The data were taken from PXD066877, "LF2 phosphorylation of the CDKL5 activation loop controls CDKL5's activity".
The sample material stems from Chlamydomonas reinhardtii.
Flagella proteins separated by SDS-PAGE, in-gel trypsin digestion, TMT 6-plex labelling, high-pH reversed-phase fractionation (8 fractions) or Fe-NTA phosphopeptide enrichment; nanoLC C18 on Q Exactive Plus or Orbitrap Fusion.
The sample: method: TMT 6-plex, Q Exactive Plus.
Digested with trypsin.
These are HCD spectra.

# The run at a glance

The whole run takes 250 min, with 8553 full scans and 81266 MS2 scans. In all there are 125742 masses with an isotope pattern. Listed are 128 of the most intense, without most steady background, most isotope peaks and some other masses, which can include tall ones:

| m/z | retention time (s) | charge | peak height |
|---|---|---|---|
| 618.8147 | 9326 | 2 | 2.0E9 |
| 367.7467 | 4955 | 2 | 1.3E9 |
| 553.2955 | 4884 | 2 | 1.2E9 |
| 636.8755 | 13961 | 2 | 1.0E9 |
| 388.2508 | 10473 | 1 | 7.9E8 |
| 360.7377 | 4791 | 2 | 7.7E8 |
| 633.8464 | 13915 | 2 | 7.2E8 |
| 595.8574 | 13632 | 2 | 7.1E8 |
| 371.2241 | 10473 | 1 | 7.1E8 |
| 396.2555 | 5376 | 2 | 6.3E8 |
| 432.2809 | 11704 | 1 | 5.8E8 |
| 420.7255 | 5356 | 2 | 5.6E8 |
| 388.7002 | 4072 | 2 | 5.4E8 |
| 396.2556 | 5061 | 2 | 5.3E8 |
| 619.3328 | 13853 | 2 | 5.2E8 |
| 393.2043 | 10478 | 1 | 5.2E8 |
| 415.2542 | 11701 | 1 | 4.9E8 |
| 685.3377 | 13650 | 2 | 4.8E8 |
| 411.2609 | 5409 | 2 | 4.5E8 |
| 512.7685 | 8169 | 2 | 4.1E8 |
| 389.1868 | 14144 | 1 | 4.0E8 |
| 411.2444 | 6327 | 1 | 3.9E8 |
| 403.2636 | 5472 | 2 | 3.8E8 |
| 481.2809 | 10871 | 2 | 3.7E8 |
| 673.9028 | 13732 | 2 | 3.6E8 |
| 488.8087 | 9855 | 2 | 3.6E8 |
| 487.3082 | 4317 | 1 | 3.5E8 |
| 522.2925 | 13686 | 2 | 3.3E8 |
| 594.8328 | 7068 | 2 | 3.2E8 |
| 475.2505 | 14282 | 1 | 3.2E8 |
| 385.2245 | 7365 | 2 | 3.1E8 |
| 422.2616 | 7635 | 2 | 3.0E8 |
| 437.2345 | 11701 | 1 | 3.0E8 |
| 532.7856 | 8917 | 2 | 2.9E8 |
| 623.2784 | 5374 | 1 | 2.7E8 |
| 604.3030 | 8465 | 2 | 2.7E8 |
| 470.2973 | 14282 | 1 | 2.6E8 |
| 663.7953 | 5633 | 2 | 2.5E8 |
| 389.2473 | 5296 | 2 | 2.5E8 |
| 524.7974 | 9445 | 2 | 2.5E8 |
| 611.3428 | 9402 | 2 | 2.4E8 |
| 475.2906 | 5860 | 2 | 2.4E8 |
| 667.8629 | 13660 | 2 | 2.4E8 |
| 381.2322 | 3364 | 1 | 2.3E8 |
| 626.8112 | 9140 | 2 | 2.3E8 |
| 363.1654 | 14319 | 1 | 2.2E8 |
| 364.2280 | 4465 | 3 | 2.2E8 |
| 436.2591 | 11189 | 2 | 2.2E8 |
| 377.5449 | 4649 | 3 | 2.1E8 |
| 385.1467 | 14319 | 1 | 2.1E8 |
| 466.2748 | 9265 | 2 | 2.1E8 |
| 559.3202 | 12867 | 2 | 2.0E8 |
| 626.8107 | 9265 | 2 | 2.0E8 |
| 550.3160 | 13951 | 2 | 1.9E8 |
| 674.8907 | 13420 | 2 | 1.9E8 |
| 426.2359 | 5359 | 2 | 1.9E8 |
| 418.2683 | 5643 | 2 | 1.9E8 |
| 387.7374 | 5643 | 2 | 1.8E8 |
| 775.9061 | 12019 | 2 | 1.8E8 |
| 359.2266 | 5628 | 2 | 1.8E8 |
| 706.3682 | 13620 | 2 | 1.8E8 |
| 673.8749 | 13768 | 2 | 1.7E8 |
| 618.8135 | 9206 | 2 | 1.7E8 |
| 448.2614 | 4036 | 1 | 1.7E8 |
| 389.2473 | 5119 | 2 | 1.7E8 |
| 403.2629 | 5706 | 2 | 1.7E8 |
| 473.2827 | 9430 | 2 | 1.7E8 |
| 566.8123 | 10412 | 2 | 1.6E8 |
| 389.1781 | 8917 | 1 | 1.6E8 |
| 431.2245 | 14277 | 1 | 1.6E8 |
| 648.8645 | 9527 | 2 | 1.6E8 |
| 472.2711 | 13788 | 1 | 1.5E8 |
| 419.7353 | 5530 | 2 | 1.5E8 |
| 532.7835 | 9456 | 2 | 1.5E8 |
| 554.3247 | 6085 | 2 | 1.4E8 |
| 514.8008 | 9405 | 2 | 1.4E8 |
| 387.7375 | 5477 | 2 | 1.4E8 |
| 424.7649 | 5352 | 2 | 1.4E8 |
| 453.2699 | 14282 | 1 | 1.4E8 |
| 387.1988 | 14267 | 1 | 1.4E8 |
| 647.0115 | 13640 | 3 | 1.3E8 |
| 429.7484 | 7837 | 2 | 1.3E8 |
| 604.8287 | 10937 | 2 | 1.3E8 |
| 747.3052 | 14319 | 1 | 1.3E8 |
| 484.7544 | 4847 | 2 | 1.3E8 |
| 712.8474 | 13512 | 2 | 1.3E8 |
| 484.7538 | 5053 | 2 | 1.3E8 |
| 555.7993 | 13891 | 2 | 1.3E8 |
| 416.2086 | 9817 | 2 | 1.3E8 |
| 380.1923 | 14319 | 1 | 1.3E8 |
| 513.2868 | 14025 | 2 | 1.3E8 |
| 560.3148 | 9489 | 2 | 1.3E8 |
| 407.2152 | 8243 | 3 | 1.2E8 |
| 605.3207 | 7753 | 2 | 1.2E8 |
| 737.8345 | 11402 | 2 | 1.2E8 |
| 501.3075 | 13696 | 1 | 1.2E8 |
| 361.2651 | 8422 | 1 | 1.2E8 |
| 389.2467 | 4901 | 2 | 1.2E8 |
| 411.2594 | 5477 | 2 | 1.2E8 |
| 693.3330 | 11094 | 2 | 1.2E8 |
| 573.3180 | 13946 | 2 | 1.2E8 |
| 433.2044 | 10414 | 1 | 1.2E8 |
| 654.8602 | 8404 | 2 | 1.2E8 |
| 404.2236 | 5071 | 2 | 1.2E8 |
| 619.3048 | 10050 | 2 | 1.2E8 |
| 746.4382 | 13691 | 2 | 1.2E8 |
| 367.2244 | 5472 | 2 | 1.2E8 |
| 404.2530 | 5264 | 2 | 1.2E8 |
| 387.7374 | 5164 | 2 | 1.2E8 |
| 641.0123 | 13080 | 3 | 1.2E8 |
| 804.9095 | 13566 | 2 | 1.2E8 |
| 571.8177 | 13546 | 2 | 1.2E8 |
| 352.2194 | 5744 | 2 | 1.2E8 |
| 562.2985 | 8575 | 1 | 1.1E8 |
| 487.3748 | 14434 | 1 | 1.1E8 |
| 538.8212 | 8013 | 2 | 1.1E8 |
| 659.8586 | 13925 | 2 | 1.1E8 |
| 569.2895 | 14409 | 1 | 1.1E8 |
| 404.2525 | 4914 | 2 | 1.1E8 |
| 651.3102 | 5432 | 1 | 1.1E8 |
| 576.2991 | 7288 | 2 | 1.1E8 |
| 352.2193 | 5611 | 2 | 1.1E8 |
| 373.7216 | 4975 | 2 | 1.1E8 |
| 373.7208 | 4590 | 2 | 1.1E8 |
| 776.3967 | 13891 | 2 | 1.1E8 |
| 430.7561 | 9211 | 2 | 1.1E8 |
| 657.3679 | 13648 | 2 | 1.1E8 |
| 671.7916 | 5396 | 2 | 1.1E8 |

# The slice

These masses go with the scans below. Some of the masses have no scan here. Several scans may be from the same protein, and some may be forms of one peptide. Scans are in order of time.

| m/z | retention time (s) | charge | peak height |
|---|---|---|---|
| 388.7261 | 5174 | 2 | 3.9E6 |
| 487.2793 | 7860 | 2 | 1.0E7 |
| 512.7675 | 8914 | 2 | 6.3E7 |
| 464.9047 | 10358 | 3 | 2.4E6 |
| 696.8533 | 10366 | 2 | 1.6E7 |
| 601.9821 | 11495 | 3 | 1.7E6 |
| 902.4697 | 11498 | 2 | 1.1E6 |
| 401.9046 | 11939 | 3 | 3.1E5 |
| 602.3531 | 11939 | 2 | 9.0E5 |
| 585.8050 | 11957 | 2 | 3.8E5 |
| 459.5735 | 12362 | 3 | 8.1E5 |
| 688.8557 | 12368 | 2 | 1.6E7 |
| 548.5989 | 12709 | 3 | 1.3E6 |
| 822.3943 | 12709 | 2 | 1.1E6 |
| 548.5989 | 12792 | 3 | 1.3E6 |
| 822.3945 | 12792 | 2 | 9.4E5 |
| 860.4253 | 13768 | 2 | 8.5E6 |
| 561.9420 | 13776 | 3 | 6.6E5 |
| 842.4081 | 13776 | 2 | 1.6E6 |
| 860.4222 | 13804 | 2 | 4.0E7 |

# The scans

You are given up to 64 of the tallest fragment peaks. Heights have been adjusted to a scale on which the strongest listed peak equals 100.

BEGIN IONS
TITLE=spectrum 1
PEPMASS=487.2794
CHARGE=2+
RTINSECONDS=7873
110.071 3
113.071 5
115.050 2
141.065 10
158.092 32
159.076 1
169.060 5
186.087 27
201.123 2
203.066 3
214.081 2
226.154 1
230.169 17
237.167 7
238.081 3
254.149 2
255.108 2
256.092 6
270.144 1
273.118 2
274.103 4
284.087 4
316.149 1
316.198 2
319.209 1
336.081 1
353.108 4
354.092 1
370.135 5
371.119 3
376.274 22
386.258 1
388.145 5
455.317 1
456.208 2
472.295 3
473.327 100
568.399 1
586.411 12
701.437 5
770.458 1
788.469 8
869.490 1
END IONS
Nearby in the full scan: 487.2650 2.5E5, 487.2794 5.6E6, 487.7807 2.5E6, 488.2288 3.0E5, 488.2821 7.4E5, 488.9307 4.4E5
Proposed sequence: NASDLPK[+229.1629]
Confidence: almost certain
Protein: Elongation factor Tu, chloroplastic (CHLRE_12g516200v5, A8JHX9)
Assignments:
376.274  y1
473.327  y2
586.411  y3
701.437  y4
788.469  y5
186.087  b2
273.118  b3
388.145  b4
455.317  y2-H2O
568.399  y3-H2O
770.458  y5-H2O
169.060  b2-NH3
255.108  b3-H2O
256.092  b3-NH3
370.135  b4-H2O
371.119  b4-NH3
158.092  a2
141.065  int(AS-H2O)
159.076  int(AS)
203.066  int(SD)
274.103  int(ASD)
316.149  int(SDL)
230.169  cleaved tag

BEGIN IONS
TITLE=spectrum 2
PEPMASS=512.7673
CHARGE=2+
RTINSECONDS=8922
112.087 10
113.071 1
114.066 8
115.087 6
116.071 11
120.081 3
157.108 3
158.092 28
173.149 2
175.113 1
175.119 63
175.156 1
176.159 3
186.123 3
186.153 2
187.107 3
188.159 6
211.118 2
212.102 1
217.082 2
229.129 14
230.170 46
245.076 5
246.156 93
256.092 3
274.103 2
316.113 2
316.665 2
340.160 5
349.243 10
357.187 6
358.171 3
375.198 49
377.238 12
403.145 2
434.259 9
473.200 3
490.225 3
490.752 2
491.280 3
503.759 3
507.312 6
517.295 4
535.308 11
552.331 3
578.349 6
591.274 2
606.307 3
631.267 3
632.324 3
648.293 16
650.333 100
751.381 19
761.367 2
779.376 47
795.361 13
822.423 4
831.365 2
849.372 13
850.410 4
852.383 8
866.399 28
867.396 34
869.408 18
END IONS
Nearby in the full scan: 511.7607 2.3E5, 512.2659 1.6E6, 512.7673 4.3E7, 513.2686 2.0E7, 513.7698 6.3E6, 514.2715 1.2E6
Proposed sequence: [+229.1629]-FGTDEAR
Confidence: almost certain
Protein: Elongation factor Tu, chloroplastic (CHLRE_12g516200v5, A8JHX9)
Assignments:
175.119  y1
246.156  y2
375.198  y3
490.225  y4
591.274  y5
648.293  y6
377.238  b1
434.259  b2
535.308  b3
650.333  b4
779.376  b5
850.410  b6
157.108  y1-H2O
158.092  y1-NH3
229.129  y2-NH3
357.187  y3-H2O
358.171  y3-NH3
473.200  y4-NH3
631.267  y6-NH3
517.295  b3-H2O
632.324  b4-H2O
761.367  b5-H2O
349.243  a1
507.312  a3
751.381  a5
822.423  a6
503.759  p-H2O^2
217.082  int(TD)
245.076  int(DE)
256.092  int(GTD-H2O)
274.103  int(GTD)
316.113  int(DEA)
403.145  int(GTDE)
112.087  Imm-R-NH3
120.081  Imm-F
230.170  cleaved tag

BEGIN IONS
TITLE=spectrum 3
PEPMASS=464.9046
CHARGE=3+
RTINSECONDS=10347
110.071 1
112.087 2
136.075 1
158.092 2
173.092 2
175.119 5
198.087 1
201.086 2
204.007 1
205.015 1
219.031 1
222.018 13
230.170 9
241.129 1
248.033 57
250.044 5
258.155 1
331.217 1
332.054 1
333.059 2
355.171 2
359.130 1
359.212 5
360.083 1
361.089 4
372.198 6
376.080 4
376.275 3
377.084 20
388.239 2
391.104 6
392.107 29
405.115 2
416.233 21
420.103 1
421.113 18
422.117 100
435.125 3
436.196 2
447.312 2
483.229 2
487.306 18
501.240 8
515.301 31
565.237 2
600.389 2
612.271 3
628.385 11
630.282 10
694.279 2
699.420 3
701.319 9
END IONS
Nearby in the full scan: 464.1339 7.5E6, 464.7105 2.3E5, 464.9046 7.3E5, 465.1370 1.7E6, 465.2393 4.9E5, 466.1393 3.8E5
Proposed sequence: [+229.1629]-EGVLAEENM[+15.9949]R
Confidence: almost certain
Protein: Elongation factor Tu, chloroplastic (CHLRE_12g516200v5, A8JHX9)
Assignments:
175.119  y1
436.196  y3
565.237  y4
694.279  y5
359.212  b1
416.233  b2
515.301  b3
628.385  b4
699.420  b5
158.092  y1-NH3
258.155  y2-CH4SO
372.198  y3-CH4SO
501.240  y4-CH4SO
630.282  y5-CH4SO
701.319  y6-CH4SO
331.217  a1
388.239  a2
487.306  a3
600.389  a4
112.087  Imm-R-NH3
230.170  cleaved tag

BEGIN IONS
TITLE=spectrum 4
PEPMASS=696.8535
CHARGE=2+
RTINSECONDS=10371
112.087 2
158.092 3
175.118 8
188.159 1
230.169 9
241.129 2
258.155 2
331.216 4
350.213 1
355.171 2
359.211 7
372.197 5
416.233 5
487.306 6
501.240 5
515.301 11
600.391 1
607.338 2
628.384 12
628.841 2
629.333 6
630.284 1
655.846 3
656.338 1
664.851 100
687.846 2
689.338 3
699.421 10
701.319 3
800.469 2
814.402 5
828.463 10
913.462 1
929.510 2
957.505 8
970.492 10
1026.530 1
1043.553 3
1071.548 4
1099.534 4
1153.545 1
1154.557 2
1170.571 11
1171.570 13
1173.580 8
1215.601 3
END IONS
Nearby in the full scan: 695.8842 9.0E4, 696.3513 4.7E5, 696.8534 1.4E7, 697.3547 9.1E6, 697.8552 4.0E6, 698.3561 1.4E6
The same neutral mass as scan 3, at another charge and at about the same time. The peaks in common include scan 3's b1, b2, b3, b4, b5 and y1.
Proposed sequence: [+229.1629]-EGVLAEENM[+15.9949]R
Confidence: almost certain
Protein: Elongation factor Tu, chloroplastic (CHLRE_12g516200v5, A8JHX9)
Assignments:
175.118  y1
359.211  b1
416.233  b2
515.301  b3
628.384  b4
699.421  b5
828.463  b6
957.505  b7
1071.548  b8
158.092  y1-NH3
258.155  y2-CH4SO
372.197  y3-CH4SO
501.240  y4-CH4SO
630.284  y5-CH4SO
701.319  y6-CH4SO
814.402  y7-CH4SO
970.492  y9-CH4SO
331.216  a1
487.306  a3
600.391  a4
800.469  a6
929.510  a7
1043.553  a8
664.851  p-CH4SO^2
687.846  p-H2O^2
112.087  Imm-R-NH3
230.169  cleaved tag

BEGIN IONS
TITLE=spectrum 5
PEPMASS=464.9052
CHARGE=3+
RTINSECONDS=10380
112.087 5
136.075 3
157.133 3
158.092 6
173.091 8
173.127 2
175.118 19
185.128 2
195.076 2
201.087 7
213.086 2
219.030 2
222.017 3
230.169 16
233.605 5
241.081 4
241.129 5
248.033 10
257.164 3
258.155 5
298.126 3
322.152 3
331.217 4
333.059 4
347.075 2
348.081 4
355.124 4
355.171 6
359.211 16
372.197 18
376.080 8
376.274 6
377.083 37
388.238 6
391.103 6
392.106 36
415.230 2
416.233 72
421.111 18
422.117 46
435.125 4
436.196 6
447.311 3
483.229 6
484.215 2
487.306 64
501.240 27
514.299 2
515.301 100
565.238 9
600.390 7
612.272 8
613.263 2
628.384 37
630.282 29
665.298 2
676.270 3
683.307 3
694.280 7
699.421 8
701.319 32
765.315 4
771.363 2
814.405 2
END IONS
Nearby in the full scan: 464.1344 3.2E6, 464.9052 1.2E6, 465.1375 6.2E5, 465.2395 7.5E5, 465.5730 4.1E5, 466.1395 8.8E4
The same neutral mass as scan 4, in a different charge state and at about the same time. The peaks in common include that scan's b1, b2, b3, b4, b5 and y1.
Proposed sequence: [+229.1629]-EGVLAEENM[+15.9949]R
Confidence: almost certain
Protein: Elongation factor Tu, chloroplastic (CHLRE_12g516200v5, A8JHX9)
Assignments:
175.118  y1
322.152  y2
436.196  y3
565.238  y4
694.280  y5
765.315  y6
359.211  b1
416.233  b2
515.301  b3
628.384  b4
699.421  b5
158.092  y1-NH3
258.155  y2-CH4SO
372.197  y3-CH4SO
501.240  y4-CH4SO
630.282  y5-CH4SO
676.270  y5-H2O
701.319  y6-CH4SO
814.405  y7-CH4SO
331.217  a1
388.238  a2
487.306  a3
600.390  a4
157.133  int(LA-CO)
173.091  int(AE-CO)
185.128  int(LA)
201.087  int(AE)
112.087  Imm-R-NH3
230.169  cleaved tag

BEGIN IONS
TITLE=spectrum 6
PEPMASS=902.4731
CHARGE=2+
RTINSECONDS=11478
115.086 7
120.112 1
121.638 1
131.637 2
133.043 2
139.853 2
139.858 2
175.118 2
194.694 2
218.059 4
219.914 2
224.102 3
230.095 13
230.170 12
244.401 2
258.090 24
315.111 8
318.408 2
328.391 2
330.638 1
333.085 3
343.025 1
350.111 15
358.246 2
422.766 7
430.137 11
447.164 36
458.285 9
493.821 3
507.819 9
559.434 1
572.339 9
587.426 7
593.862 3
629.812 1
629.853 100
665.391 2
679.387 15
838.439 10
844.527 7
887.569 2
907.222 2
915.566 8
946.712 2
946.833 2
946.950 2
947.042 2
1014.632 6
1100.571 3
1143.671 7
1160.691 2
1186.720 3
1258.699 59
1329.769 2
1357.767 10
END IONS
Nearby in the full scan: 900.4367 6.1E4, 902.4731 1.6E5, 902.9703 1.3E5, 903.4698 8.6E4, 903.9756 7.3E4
Proposed sequence: [+229.1629]-K[+229.1629]QEAVEDVPC[+57.0215]GN
Confidence: almost certain
Protein: Elongation factor Tu, chloroplastic (CHLRE_12g516200v5, A8JHX9)
Assignments:
350.111  y3
447.164  y4
587.426  b1
844.527  b3
915.566  b4
1014.632  b5
1143.671  b6
572.339  b6^2
1258.699  b7
629.853  b7^2
1357.767  b8
679.387  b8^2
333.085  y3-NH3
430.137  y4-NH3
559.434  a1
887.569  a4
1329.769  a8
218.059  int(C[+57.0215]G)
230.095  int(PC[+57.0215]-CO)
258.090  int(PC[+57.0215])
315.111  int(PC[+57.0215]G)
133.043  Imm-C(cam)
230.170  cleaved tag

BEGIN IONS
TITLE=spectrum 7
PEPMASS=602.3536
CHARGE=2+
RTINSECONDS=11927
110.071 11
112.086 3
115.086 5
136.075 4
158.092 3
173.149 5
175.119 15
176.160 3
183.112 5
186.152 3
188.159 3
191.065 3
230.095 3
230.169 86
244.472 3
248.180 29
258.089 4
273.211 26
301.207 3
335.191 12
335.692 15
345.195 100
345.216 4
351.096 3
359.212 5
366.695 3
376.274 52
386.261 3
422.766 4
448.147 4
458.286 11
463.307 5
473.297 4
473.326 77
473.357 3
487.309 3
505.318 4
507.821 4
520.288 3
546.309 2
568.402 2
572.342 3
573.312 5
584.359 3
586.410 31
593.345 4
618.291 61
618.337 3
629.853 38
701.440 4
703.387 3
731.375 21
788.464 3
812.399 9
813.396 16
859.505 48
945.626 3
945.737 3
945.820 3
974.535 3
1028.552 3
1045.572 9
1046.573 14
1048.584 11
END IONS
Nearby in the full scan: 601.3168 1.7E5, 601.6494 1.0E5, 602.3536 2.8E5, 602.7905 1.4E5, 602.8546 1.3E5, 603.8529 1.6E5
Relative to scan 1, this peptide measures about 230.15 Da heavier. Recurring here: that scan's y1, y2, y3, y4 and y5. Shifted by that mass: scan 1's b4 to 618.291.
Proposed sequence: [+229.1629]-N[+0.9840]ASDLPK[+229.1629]
Confidence: almost certain
Protein: Elongation factor Tu, chloroplastic (CHLRE_12g516200v5, A8JHX9)
Assignments:
376.274  y1
473.326  y2
586.410  y3
701.440  y4
788.464  y5
859.505  y6
345.195  b1
618.291  b4
731.375  b5
568.402  y3-H2O
593.345  p-H2O^2
230.169  cleaved tag

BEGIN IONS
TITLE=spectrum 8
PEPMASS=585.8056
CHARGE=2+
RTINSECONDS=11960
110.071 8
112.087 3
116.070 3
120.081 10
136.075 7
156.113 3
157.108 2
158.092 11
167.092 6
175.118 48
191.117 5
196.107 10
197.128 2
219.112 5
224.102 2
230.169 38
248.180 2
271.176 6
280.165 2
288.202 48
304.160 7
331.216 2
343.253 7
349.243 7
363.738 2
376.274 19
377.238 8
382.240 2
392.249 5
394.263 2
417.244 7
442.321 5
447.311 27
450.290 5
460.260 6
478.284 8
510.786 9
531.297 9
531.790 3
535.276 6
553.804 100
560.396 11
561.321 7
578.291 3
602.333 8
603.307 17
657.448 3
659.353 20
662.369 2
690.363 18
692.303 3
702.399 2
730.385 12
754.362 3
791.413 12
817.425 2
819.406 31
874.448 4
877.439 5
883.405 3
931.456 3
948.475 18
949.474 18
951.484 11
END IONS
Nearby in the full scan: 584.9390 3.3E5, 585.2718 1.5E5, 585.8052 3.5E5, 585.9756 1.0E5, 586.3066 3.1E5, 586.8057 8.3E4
Proposed sequence: [+229.1629]-FTM[+15.9949]EEIR
Confidence: almost certain
Protein: Elongation factor Tu, chloroplastic (CHLRE_12g516200v5, A8JHX9)
Assignments:
175.118  y1
288.202  y2
417.244  y3
377.238  b1
478.284  b2
754.362  b4
883.405  b5
157.108  y1-H2O
158.092  y1-NH3
271.176  y2-NH3
561.321  b3-CH4SO
690.363  b4-CH4SO
819.406  b5-CH4SO
349.243  a1
450.290  a2
553.804  p-CH4SO^2
112.087  Imm-R-NH3
120.081  Imm-F
230.169  cleaved tag

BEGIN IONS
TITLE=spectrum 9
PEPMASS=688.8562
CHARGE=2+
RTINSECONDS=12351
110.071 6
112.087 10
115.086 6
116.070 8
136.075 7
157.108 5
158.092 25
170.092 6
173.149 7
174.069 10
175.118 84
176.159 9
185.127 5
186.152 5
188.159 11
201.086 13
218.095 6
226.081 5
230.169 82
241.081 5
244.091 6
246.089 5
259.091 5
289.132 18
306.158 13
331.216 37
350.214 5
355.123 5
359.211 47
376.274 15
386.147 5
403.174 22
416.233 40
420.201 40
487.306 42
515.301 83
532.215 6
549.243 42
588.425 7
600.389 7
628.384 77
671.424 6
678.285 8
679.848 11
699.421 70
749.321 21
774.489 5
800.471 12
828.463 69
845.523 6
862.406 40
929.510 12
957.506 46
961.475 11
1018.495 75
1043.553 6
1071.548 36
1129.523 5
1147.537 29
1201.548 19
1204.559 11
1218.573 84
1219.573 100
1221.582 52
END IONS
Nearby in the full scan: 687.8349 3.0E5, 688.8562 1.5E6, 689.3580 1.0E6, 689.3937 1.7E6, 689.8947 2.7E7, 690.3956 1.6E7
Relative to scan 3, the neutral mass is about 15.99 Da lighter. Recurring here: that scan's b1, b2, b3, b4, b5 and y1. Shifted by that mass: scan 3's y3 to 420.201, y4 to 549.243, y5 to 678.285.
Proposed sequence: [+229.1629]-EGVLAEENMR
Confidence: almost certain
Protein: Elongation factor Tu, chloroplastic (CHLRE_12g516200v5, A8JHX9)
Assignments:
175.118  y1
306.158  y2
420.201  y3
549.243  y4
678.285  y5
749.321  y6
862.406  y7
961.475  y8
1018.495  y9
359.211  b1
416.233  b2
515.301  b3
628.384  b4
699.421  b5
828.463  b6
957.506  b7
1071.548  b8
157.108  y1-H2O
158.092  y1-NH3
289.132  y2-NH3
403.174  y3-NH3
532.215  y4-NH3
331.216  a1
487.306  a3
600.389  a4
671.424  a5
800.471  a6
929.510  a7
1043.553  a8
679.848  p-H2O^2
185.127  int(LA)
201.086  int(AE)
218.095  int(NM-CO)
226.081  int(EN-H2O)
241.081  int(EE-H2O)
244.091  int(EN)
246.089  int(NM)
259.091  int(EE)
112.087  Imm-R-NH3
230.169  cleaved tag

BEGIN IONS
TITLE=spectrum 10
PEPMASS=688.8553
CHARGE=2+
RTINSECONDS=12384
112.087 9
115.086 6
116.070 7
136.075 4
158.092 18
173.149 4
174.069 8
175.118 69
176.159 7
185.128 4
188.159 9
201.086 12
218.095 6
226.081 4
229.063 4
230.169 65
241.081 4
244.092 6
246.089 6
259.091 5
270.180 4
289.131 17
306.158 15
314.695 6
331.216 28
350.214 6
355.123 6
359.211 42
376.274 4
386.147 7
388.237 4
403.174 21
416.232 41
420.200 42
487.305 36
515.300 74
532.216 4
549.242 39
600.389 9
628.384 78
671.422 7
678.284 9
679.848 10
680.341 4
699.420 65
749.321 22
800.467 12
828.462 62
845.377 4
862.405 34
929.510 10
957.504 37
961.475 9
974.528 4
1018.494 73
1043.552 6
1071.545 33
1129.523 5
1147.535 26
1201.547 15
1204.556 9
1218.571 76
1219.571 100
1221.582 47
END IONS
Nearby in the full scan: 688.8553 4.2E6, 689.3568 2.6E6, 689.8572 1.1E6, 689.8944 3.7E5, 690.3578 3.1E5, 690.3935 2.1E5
The same precursor as scan 9. The peaks in common include scan 9's y2, y3, y4, y5, y6, y7, y8 and y9.
Proposed sequence: [+229.1629]-EGVLAEENMR
Confidence: almost certain
Protein: Elongation factor Tu, chloroplastic (CHLRE_12g516200v5, A8JHX9)
Assignments:
175.118  y1
306.158  y2
420.200  y3
549.242  y4
678.284  y5
749.321  y6
862.405  y7
961.475  y8
1018.494  y9
359.211  b1
416.232  b2
515.300  b3
628.384  b4
699.420  b5
828.462  b6
957.504  b7
1071.545  b8
158.092  y1-NH3
289.131  y2-NH3
403.174  y3-NH3
532.216  y4-NH3
845.377  y7-NH3
331.216  a1
388.237  a2
487.305  a3
600.389  a4
671.422  a5
800.467  a6
929.510  a7
1043.552  a8
679.848  p-H2O^2
680.341  p-NH3^2
185.128  int(LA)
201.086  int(AE)
218.095  int(NM-CO)
226.081  int(EN-H2O)
241.081  int(EE-H2O)
244.092  int(EN)
246.089  int(NM)
259.091  int(EE)
270.180  int(GVL)
112.087  Imm-R-NH3
230.169  cleaved tag

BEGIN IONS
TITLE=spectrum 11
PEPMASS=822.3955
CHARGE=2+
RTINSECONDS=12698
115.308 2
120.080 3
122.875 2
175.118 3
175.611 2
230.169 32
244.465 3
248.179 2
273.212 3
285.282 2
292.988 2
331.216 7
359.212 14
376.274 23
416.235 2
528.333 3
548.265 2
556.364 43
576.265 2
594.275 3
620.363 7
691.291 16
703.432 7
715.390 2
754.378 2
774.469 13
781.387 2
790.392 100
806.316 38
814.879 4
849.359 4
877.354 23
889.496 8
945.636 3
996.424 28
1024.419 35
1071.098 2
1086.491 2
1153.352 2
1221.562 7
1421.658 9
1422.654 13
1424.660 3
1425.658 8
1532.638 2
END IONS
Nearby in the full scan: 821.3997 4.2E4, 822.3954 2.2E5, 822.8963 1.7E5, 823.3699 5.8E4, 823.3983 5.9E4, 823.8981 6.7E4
Proposed sequence: [+229.1629]-EGC[+57.0215]DDAFPM[+15.9949]K[+229.1629]
Confidence: almost certain
Protein: Elongation factor Tu, chloroplastic (CHLRE_12g516200v5, A8JHX9)
Assignments:
376.274  y1
620.363  y3
359.212  b1
416.235  b2
576.265  b3
691.291  b4
806.316  b5
877.354  b6
1024.419  b7
556.364  y3-CH4SO
703.432  y4-CH4SO
774.469  y5-CH4SO
889.496  y6-CH4SO
331.216  a1
548.265  a3
849.359  a6
996.424  a7
790.392  p-CH4SO^2
120.080  Imm-F
230.169  cleaved tag

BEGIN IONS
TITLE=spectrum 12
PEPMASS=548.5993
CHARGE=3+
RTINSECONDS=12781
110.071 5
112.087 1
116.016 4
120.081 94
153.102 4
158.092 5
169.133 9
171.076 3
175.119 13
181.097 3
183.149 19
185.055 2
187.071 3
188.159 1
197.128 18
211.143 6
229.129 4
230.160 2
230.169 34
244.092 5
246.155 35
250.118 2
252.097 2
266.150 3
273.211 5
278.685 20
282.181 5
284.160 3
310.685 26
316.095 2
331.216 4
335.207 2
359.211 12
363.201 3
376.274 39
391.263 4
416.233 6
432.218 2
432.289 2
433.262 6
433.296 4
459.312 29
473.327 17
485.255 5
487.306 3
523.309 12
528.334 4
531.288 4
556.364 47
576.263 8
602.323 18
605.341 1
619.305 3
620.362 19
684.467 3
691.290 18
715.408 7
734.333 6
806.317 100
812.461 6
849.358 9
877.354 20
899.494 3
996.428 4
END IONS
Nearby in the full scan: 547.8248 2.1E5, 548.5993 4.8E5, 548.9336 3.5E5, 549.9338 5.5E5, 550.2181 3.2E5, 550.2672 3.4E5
The same neutral mass as scan 11, in a different charge state. Shared peaks include that scan's b1, b2, b3, b4, b5, b6, y1 and y3.
Proposed sequence: [+229.1629]-EGC[+57.0215]DDAFPM[+15.9949]K[+229.1629]
Confidence: almost certain
Protein: Elongation factor Tu, chloroplastic (CHLRE_12g516200v5, A8JHX9)
Assignments:
376.274  y1
523.309  y2
620.362  y3
310.685  y3^2
359.211  b1
416.233  b2
576.263  b3
691.290  b4
806.317  b5
877.354  b6
459.312  y2-CH4SO
556.364  y3-CH4SO
278.685  y3-CH4SO^2
331.216  a1
849.358  a6
187.071  int(DA)
120.081  Imm-F
230.169  cleaved tag

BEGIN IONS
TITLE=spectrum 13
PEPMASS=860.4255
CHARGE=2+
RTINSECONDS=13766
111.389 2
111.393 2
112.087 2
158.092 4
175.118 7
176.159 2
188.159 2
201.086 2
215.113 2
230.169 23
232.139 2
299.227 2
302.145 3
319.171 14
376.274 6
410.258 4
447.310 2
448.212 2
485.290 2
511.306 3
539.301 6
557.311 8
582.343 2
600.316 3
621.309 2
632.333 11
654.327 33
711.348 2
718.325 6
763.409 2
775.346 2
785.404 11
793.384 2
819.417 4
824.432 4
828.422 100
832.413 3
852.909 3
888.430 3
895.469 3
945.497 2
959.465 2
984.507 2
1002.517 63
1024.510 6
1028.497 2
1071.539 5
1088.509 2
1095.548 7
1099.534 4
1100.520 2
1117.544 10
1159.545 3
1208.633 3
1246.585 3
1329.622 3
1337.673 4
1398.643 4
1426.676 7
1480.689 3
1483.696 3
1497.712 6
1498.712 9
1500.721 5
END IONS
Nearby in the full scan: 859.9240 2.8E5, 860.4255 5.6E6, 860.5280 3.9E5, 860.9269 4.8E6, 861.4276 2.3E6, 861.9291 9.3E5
Proposed sequence: [+229.1629]-PM[+15.9949]EDGLAEAIESGR
Confidence: more likely than not
Also possible: [+229.1629]-P[+15.9949]MEDGLAEAIESGR (less likely)
Protein: Elongation factor Tu, chloroplastic (CHLRE_12g516200v5, A8JHX9)
Assignments (first sequence):
175.118  y1
232.139  y2
319.171  y3
448.212  y4
632.333  y6
832.413  y8
945.497  y9
1002.517  y10
1117.544  y11
1246.585  y12
718.325  b4
775.346  b5
888.430  b6
959.465  b7
1088.509  b8
1159.545  b9
158.092  y1-NH3
215.113  y2-NH3
302.145  y3-NH3
984.507  y10-H2O
1099.534  y11-H2O
1100.520  y11-NH3
1329.622  y13-CH4SO
410.258  b2-CH4SO
539.301  b3-CH4SO
654.327  b4-CH4SO
711.348  b5-CH4SO
824.432  b6-CH4SO
895.469  b7-CH4SO
1024.510  b8-CH4SO
1095.548  b9-CH4SO
1208.633  b10-CH4SO
1337.673  b11-CH4SO
299.227  a1
828.422  p-CH4SO^2
112.087  Imm-R-NH3
230.169  cleaved tag

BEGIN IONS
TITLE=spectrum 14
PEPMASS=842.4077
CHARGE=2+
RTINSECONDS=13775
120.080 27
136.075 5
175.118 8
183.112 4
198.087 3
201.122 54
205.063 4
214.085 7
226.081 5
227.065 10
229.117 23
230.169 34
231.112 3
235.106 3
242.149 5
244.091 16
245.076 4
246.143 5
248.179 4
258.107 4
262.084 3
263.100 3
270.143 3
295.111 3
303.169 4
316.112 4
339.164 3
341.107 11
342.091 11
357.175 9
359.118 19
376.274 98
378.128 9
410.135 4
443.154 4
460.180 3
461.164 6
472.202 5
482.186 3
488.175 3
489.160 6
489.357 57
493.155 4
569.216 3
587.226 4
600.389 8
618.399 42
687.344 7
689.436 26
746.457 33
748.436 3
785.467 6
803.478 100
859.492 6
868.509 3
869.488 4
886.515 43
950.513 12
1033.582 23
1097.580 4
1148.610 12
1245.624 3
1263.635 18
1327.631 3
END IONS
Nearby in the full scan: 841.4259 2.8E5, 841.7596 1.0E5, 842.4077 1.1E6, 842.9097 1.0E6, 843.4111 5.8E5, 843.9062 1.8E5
Proposed sequence: DLQDDFM[+15.9949]GGAEIK[+229.1629]
Confidence: almost certain
Protein: Elongation factor Tu, chloroplastic (CHLRE_12g516200v5, A8JHX9)
Assignments:
376.274  y1
489.357  y2
618.399  y3
689.436  y4
746.457  y5
803.478  y6
950.513  y7
1097.580  y8
1327.631  y10
229.117  b2
357.175  b3
472.202  b4
587.226  b5
600.389  y3-H2O
785.467  y6-H2O
886.515  y7-CH4SO
1033.582  y8-CH4SO
1148.610  y9-CH4SO
1263.635  y10-CH4SO
339.164  b3-H2O
569.216  b5-H2O
201.122  a2
205.063  int(M[+15.9949]G)
235.106  int(DF-CO)
242.149  int(LQ)
244.091  int(QD)
258.107  int(GAE)
262.084  int(M[+15.9949]GG)
263.100  int(DF)
295.111  int(FM[+15.9949])
359.118  int(QDD)
378.128  int(DDF)
410.135  int(DFM[+15.9949])
120.080  Imm-F
230.169  cleaved tag

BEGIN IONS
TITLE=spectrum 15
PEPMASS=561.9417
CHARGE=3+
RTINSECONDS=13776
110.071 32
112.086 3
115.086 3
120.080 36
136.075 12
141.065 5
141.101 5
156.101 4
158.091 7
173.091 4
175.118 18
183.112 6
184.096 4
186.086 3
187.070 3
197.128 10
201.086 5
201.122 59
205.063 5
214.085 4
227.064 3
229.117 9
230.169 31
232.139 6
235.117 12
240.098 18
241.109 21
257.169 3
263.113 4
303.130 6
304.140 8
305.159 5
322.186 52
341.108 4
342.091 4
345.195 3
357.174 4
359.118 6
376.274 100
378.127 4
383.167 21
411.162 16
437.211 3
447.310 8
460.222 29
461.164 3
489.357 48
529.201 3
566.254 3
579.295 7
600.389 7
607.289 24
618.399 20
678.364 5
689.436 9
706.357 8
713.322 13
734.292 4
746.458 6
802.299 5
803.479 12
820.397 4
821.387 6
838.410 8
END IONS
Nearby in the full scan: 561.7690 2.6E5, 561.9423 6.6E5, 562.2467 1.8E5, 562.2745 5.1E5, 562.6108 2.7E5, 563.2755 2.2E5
The same neutral mass as scan 14, at another charge and at about the same time. Recurring here: that scan's b2, b3, y1, y2, y3, y4, y5 and y6.
Proposed sequence: DLQDDFM[+15.9949]GGAEIK[+229.1629]
Confidence: almost certain
Protein: Elongation factor Tu, chloroplastic (CHLRE_12g516200v5, A8JHX9)
Assignments:
376.274  y1
489.357  y2
618.399  y3
689.436  y4
746.458  y5
803.479  y6
229.117  b2
357.174  b3
734.292  b6
600.389  y3-H2O
201.122  a2
186.086  int(GGA)
359.118  int(QDD)
378.127  int(DDF)
120.080  Imm-F
230.169  cleaved tag

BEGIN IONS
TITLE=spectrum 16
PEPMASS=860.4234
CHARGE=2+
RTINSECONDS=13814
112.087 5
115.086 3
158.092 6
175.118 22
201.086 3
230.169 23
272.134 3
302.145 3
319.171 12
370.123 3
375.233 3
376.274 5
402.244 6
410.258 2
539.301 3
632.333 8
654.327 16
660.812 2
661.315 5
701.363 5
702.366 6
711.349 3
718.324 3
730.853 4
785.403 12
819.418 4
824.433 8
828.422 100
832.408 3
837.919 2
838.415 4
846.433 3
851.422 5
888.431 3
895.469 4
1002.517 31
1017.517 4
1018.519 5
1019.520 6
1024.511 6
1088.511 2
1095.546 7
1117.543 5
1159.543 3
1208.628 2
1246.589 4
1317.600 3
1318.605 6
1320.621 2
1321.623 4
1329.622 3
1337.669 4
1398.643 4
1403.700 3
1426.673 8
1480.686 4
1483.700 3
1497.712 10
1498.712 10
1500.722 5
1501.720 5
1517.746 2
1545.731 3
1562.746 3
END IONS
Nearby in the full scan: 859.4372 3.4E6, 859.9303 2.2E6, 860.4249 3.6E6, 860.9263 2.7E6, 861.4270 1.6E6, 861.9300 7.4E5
Proposed sequence: [+229.1629]-PM[+15.9949]EDGLAEAIESGR
Confidence: highly likely
Also possible: [+229.1629]-P[+15.9949]MEDGLAEAIESGR (less likely)
Protein: Elongation factor Tu, chloroplastic (CHLRE_12g516200v5, A8JHX9)
Assignments (first sequence):
175.118  y1
319.171  y3
632.333  y6
832.408  y8
1002.517  y10
1117.543  y11
1246.589  y12
718.324  b4
888.431  b6
1088.511  b8
1159.543  b9
1545.731  b13
158.092  y1-NH3
302.145  y3-NH3
1329.622  y13-CH4SO
410.258  b2-CH4SO
539.301  b3-CH4SO
654.327  b4-CH4SO
711.349  b5-CH4SO
824.433  b6-CH4SO
895.469  b7-CH4SO
1024.511  b8-CH4SO
1095.546  b9-CH4SO
1208.628  b10-CH4SO
1337.669  b11-CH4SO
828.422  p-CH4SO^2
851.422  p-H2O^2
112.087  Imm-R-NH3
230.169  cleaved tag

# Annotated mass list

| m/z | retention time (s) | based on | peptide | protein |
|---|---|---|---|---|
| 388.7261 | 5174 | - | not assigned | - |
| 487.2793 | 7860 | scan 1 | NASDLPK[+229.1629] | Elongation factor Tu, chloroplastic (A8JHX9) |
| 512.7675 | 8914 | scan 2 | [+229.1629]-FGTDEAR | Elongation factor Tu, chloroplastic (A8JHX9) |
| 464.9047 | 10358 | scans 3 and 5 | [+229.1629]-EGVLAEENM[+15.9949]R | Elongation factor Tu, chloroplastic (A8JHX9) |
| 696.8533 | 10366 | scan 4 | [+229.1629]-EGVLAEENM[+15.9949]R | Elongation factor Tu, chloroplastic (A8JHX9) |
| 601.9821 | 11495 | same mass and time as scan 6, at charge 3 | [+229.1629]-K[+229.1629]QEAVEDVPC[+57.0215]GN | Elongation factor Tu, chloroplastic (A8JHX9) |
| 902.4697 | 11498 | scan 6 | [+229.1629]-K[+229.1629]QEAVEDVPC[+57.0215]GN | Elongation factor Tu, chloroplastic (A8JHX9) |
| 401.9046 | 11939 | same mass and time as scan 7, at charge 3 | [+229.1629]-N[+0.9840]ASDLPK[+229.1629] | Elongation factor Tu, chloroplastic (A8JHX9) |
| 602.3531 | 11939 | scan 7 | [+229.1629]-N[+0.9840]ASDLPK[+229.1629] | Elongation factor Tu, chloroplastic (A8JHX9) |
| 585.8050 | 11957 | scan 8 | [+229.1629]-FTM[+15.9949]EEIR | Elongation factor Tu, chloroplastic (A8JHX9) |
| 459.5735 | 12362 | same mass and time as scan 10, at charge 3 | [+229.1629]-EGVLAEENMR | Elongation factor Tu, chloroplastic (A8JHX9) |
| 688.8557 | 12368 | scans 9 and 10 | [+229.1629]-EGVLAEENMR | Elongation factor Tu, chloroplastic (A8JHX9) |
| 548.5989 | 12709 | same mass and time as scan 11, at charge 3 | [+229.1629]-EGC[+57.0215]DDAFPM[+15.9949]K[+229.1629] | Elongation factor Tu, chloroplastic (A8JHX9) |
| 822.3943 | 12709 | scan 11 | [+229.1629]-EGC[+57.0215]DDAFPM[+15.9949]K[+229.1629] | Elongation factor Tu, chloroplastic (A8JHX9) |
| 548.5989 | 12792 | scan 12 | [+229.1629]-EGC[+57.0215]DDAFPM[+15.9949]K[+229.1629] | Elongation factor Tu, chloroplastic (A8JHX9) |
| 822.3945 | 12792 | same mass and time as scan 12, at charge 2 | [+229.1629]-EGC[+57.0215]DDAFPM[+15.9949]K[+229.1629] | Elongation factor Tu, chloroplastic (A8JHX9) |
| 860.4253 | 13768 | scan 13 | [+229.1629]-PM[+15.9949]EDGLAEAIESGR (site uncertain) | Elongation factor Tu, chloroplastic (A8JHX9) |
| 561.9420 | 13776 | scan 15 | DLQDDFM[+15.9949]GGAEIK[+229.1629] | Elongation factor Tu, chloroplastic (A8JHX9) |
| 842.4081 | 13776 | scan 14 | DLQDDFM[+15.9949]GGAEIK[+229.1629] | Elongation factor Tu, chloroplastic (A8JHX9) |
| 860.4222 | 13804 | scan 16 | [+229.1629]-PM[+15.9949]EDGLAEAIESGR (site uncertain) | Elongation factor Tu, chloroplastic (A8JHX9) |

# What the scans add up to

- Scans 1, 2, 3, 4, 5, 6, 7, 8, 9, 10, 11, 12, 13, 14, 15 and 16: 8 peptides of Elongation factor Tu, chloroplastic (CHLRE_12g516200v5, A8JHX9). These scans cover residues 4-10, 233-239, 441-452, 472-481, 499-505, 546-558, 595-608 and 676-685 of its 845 residues.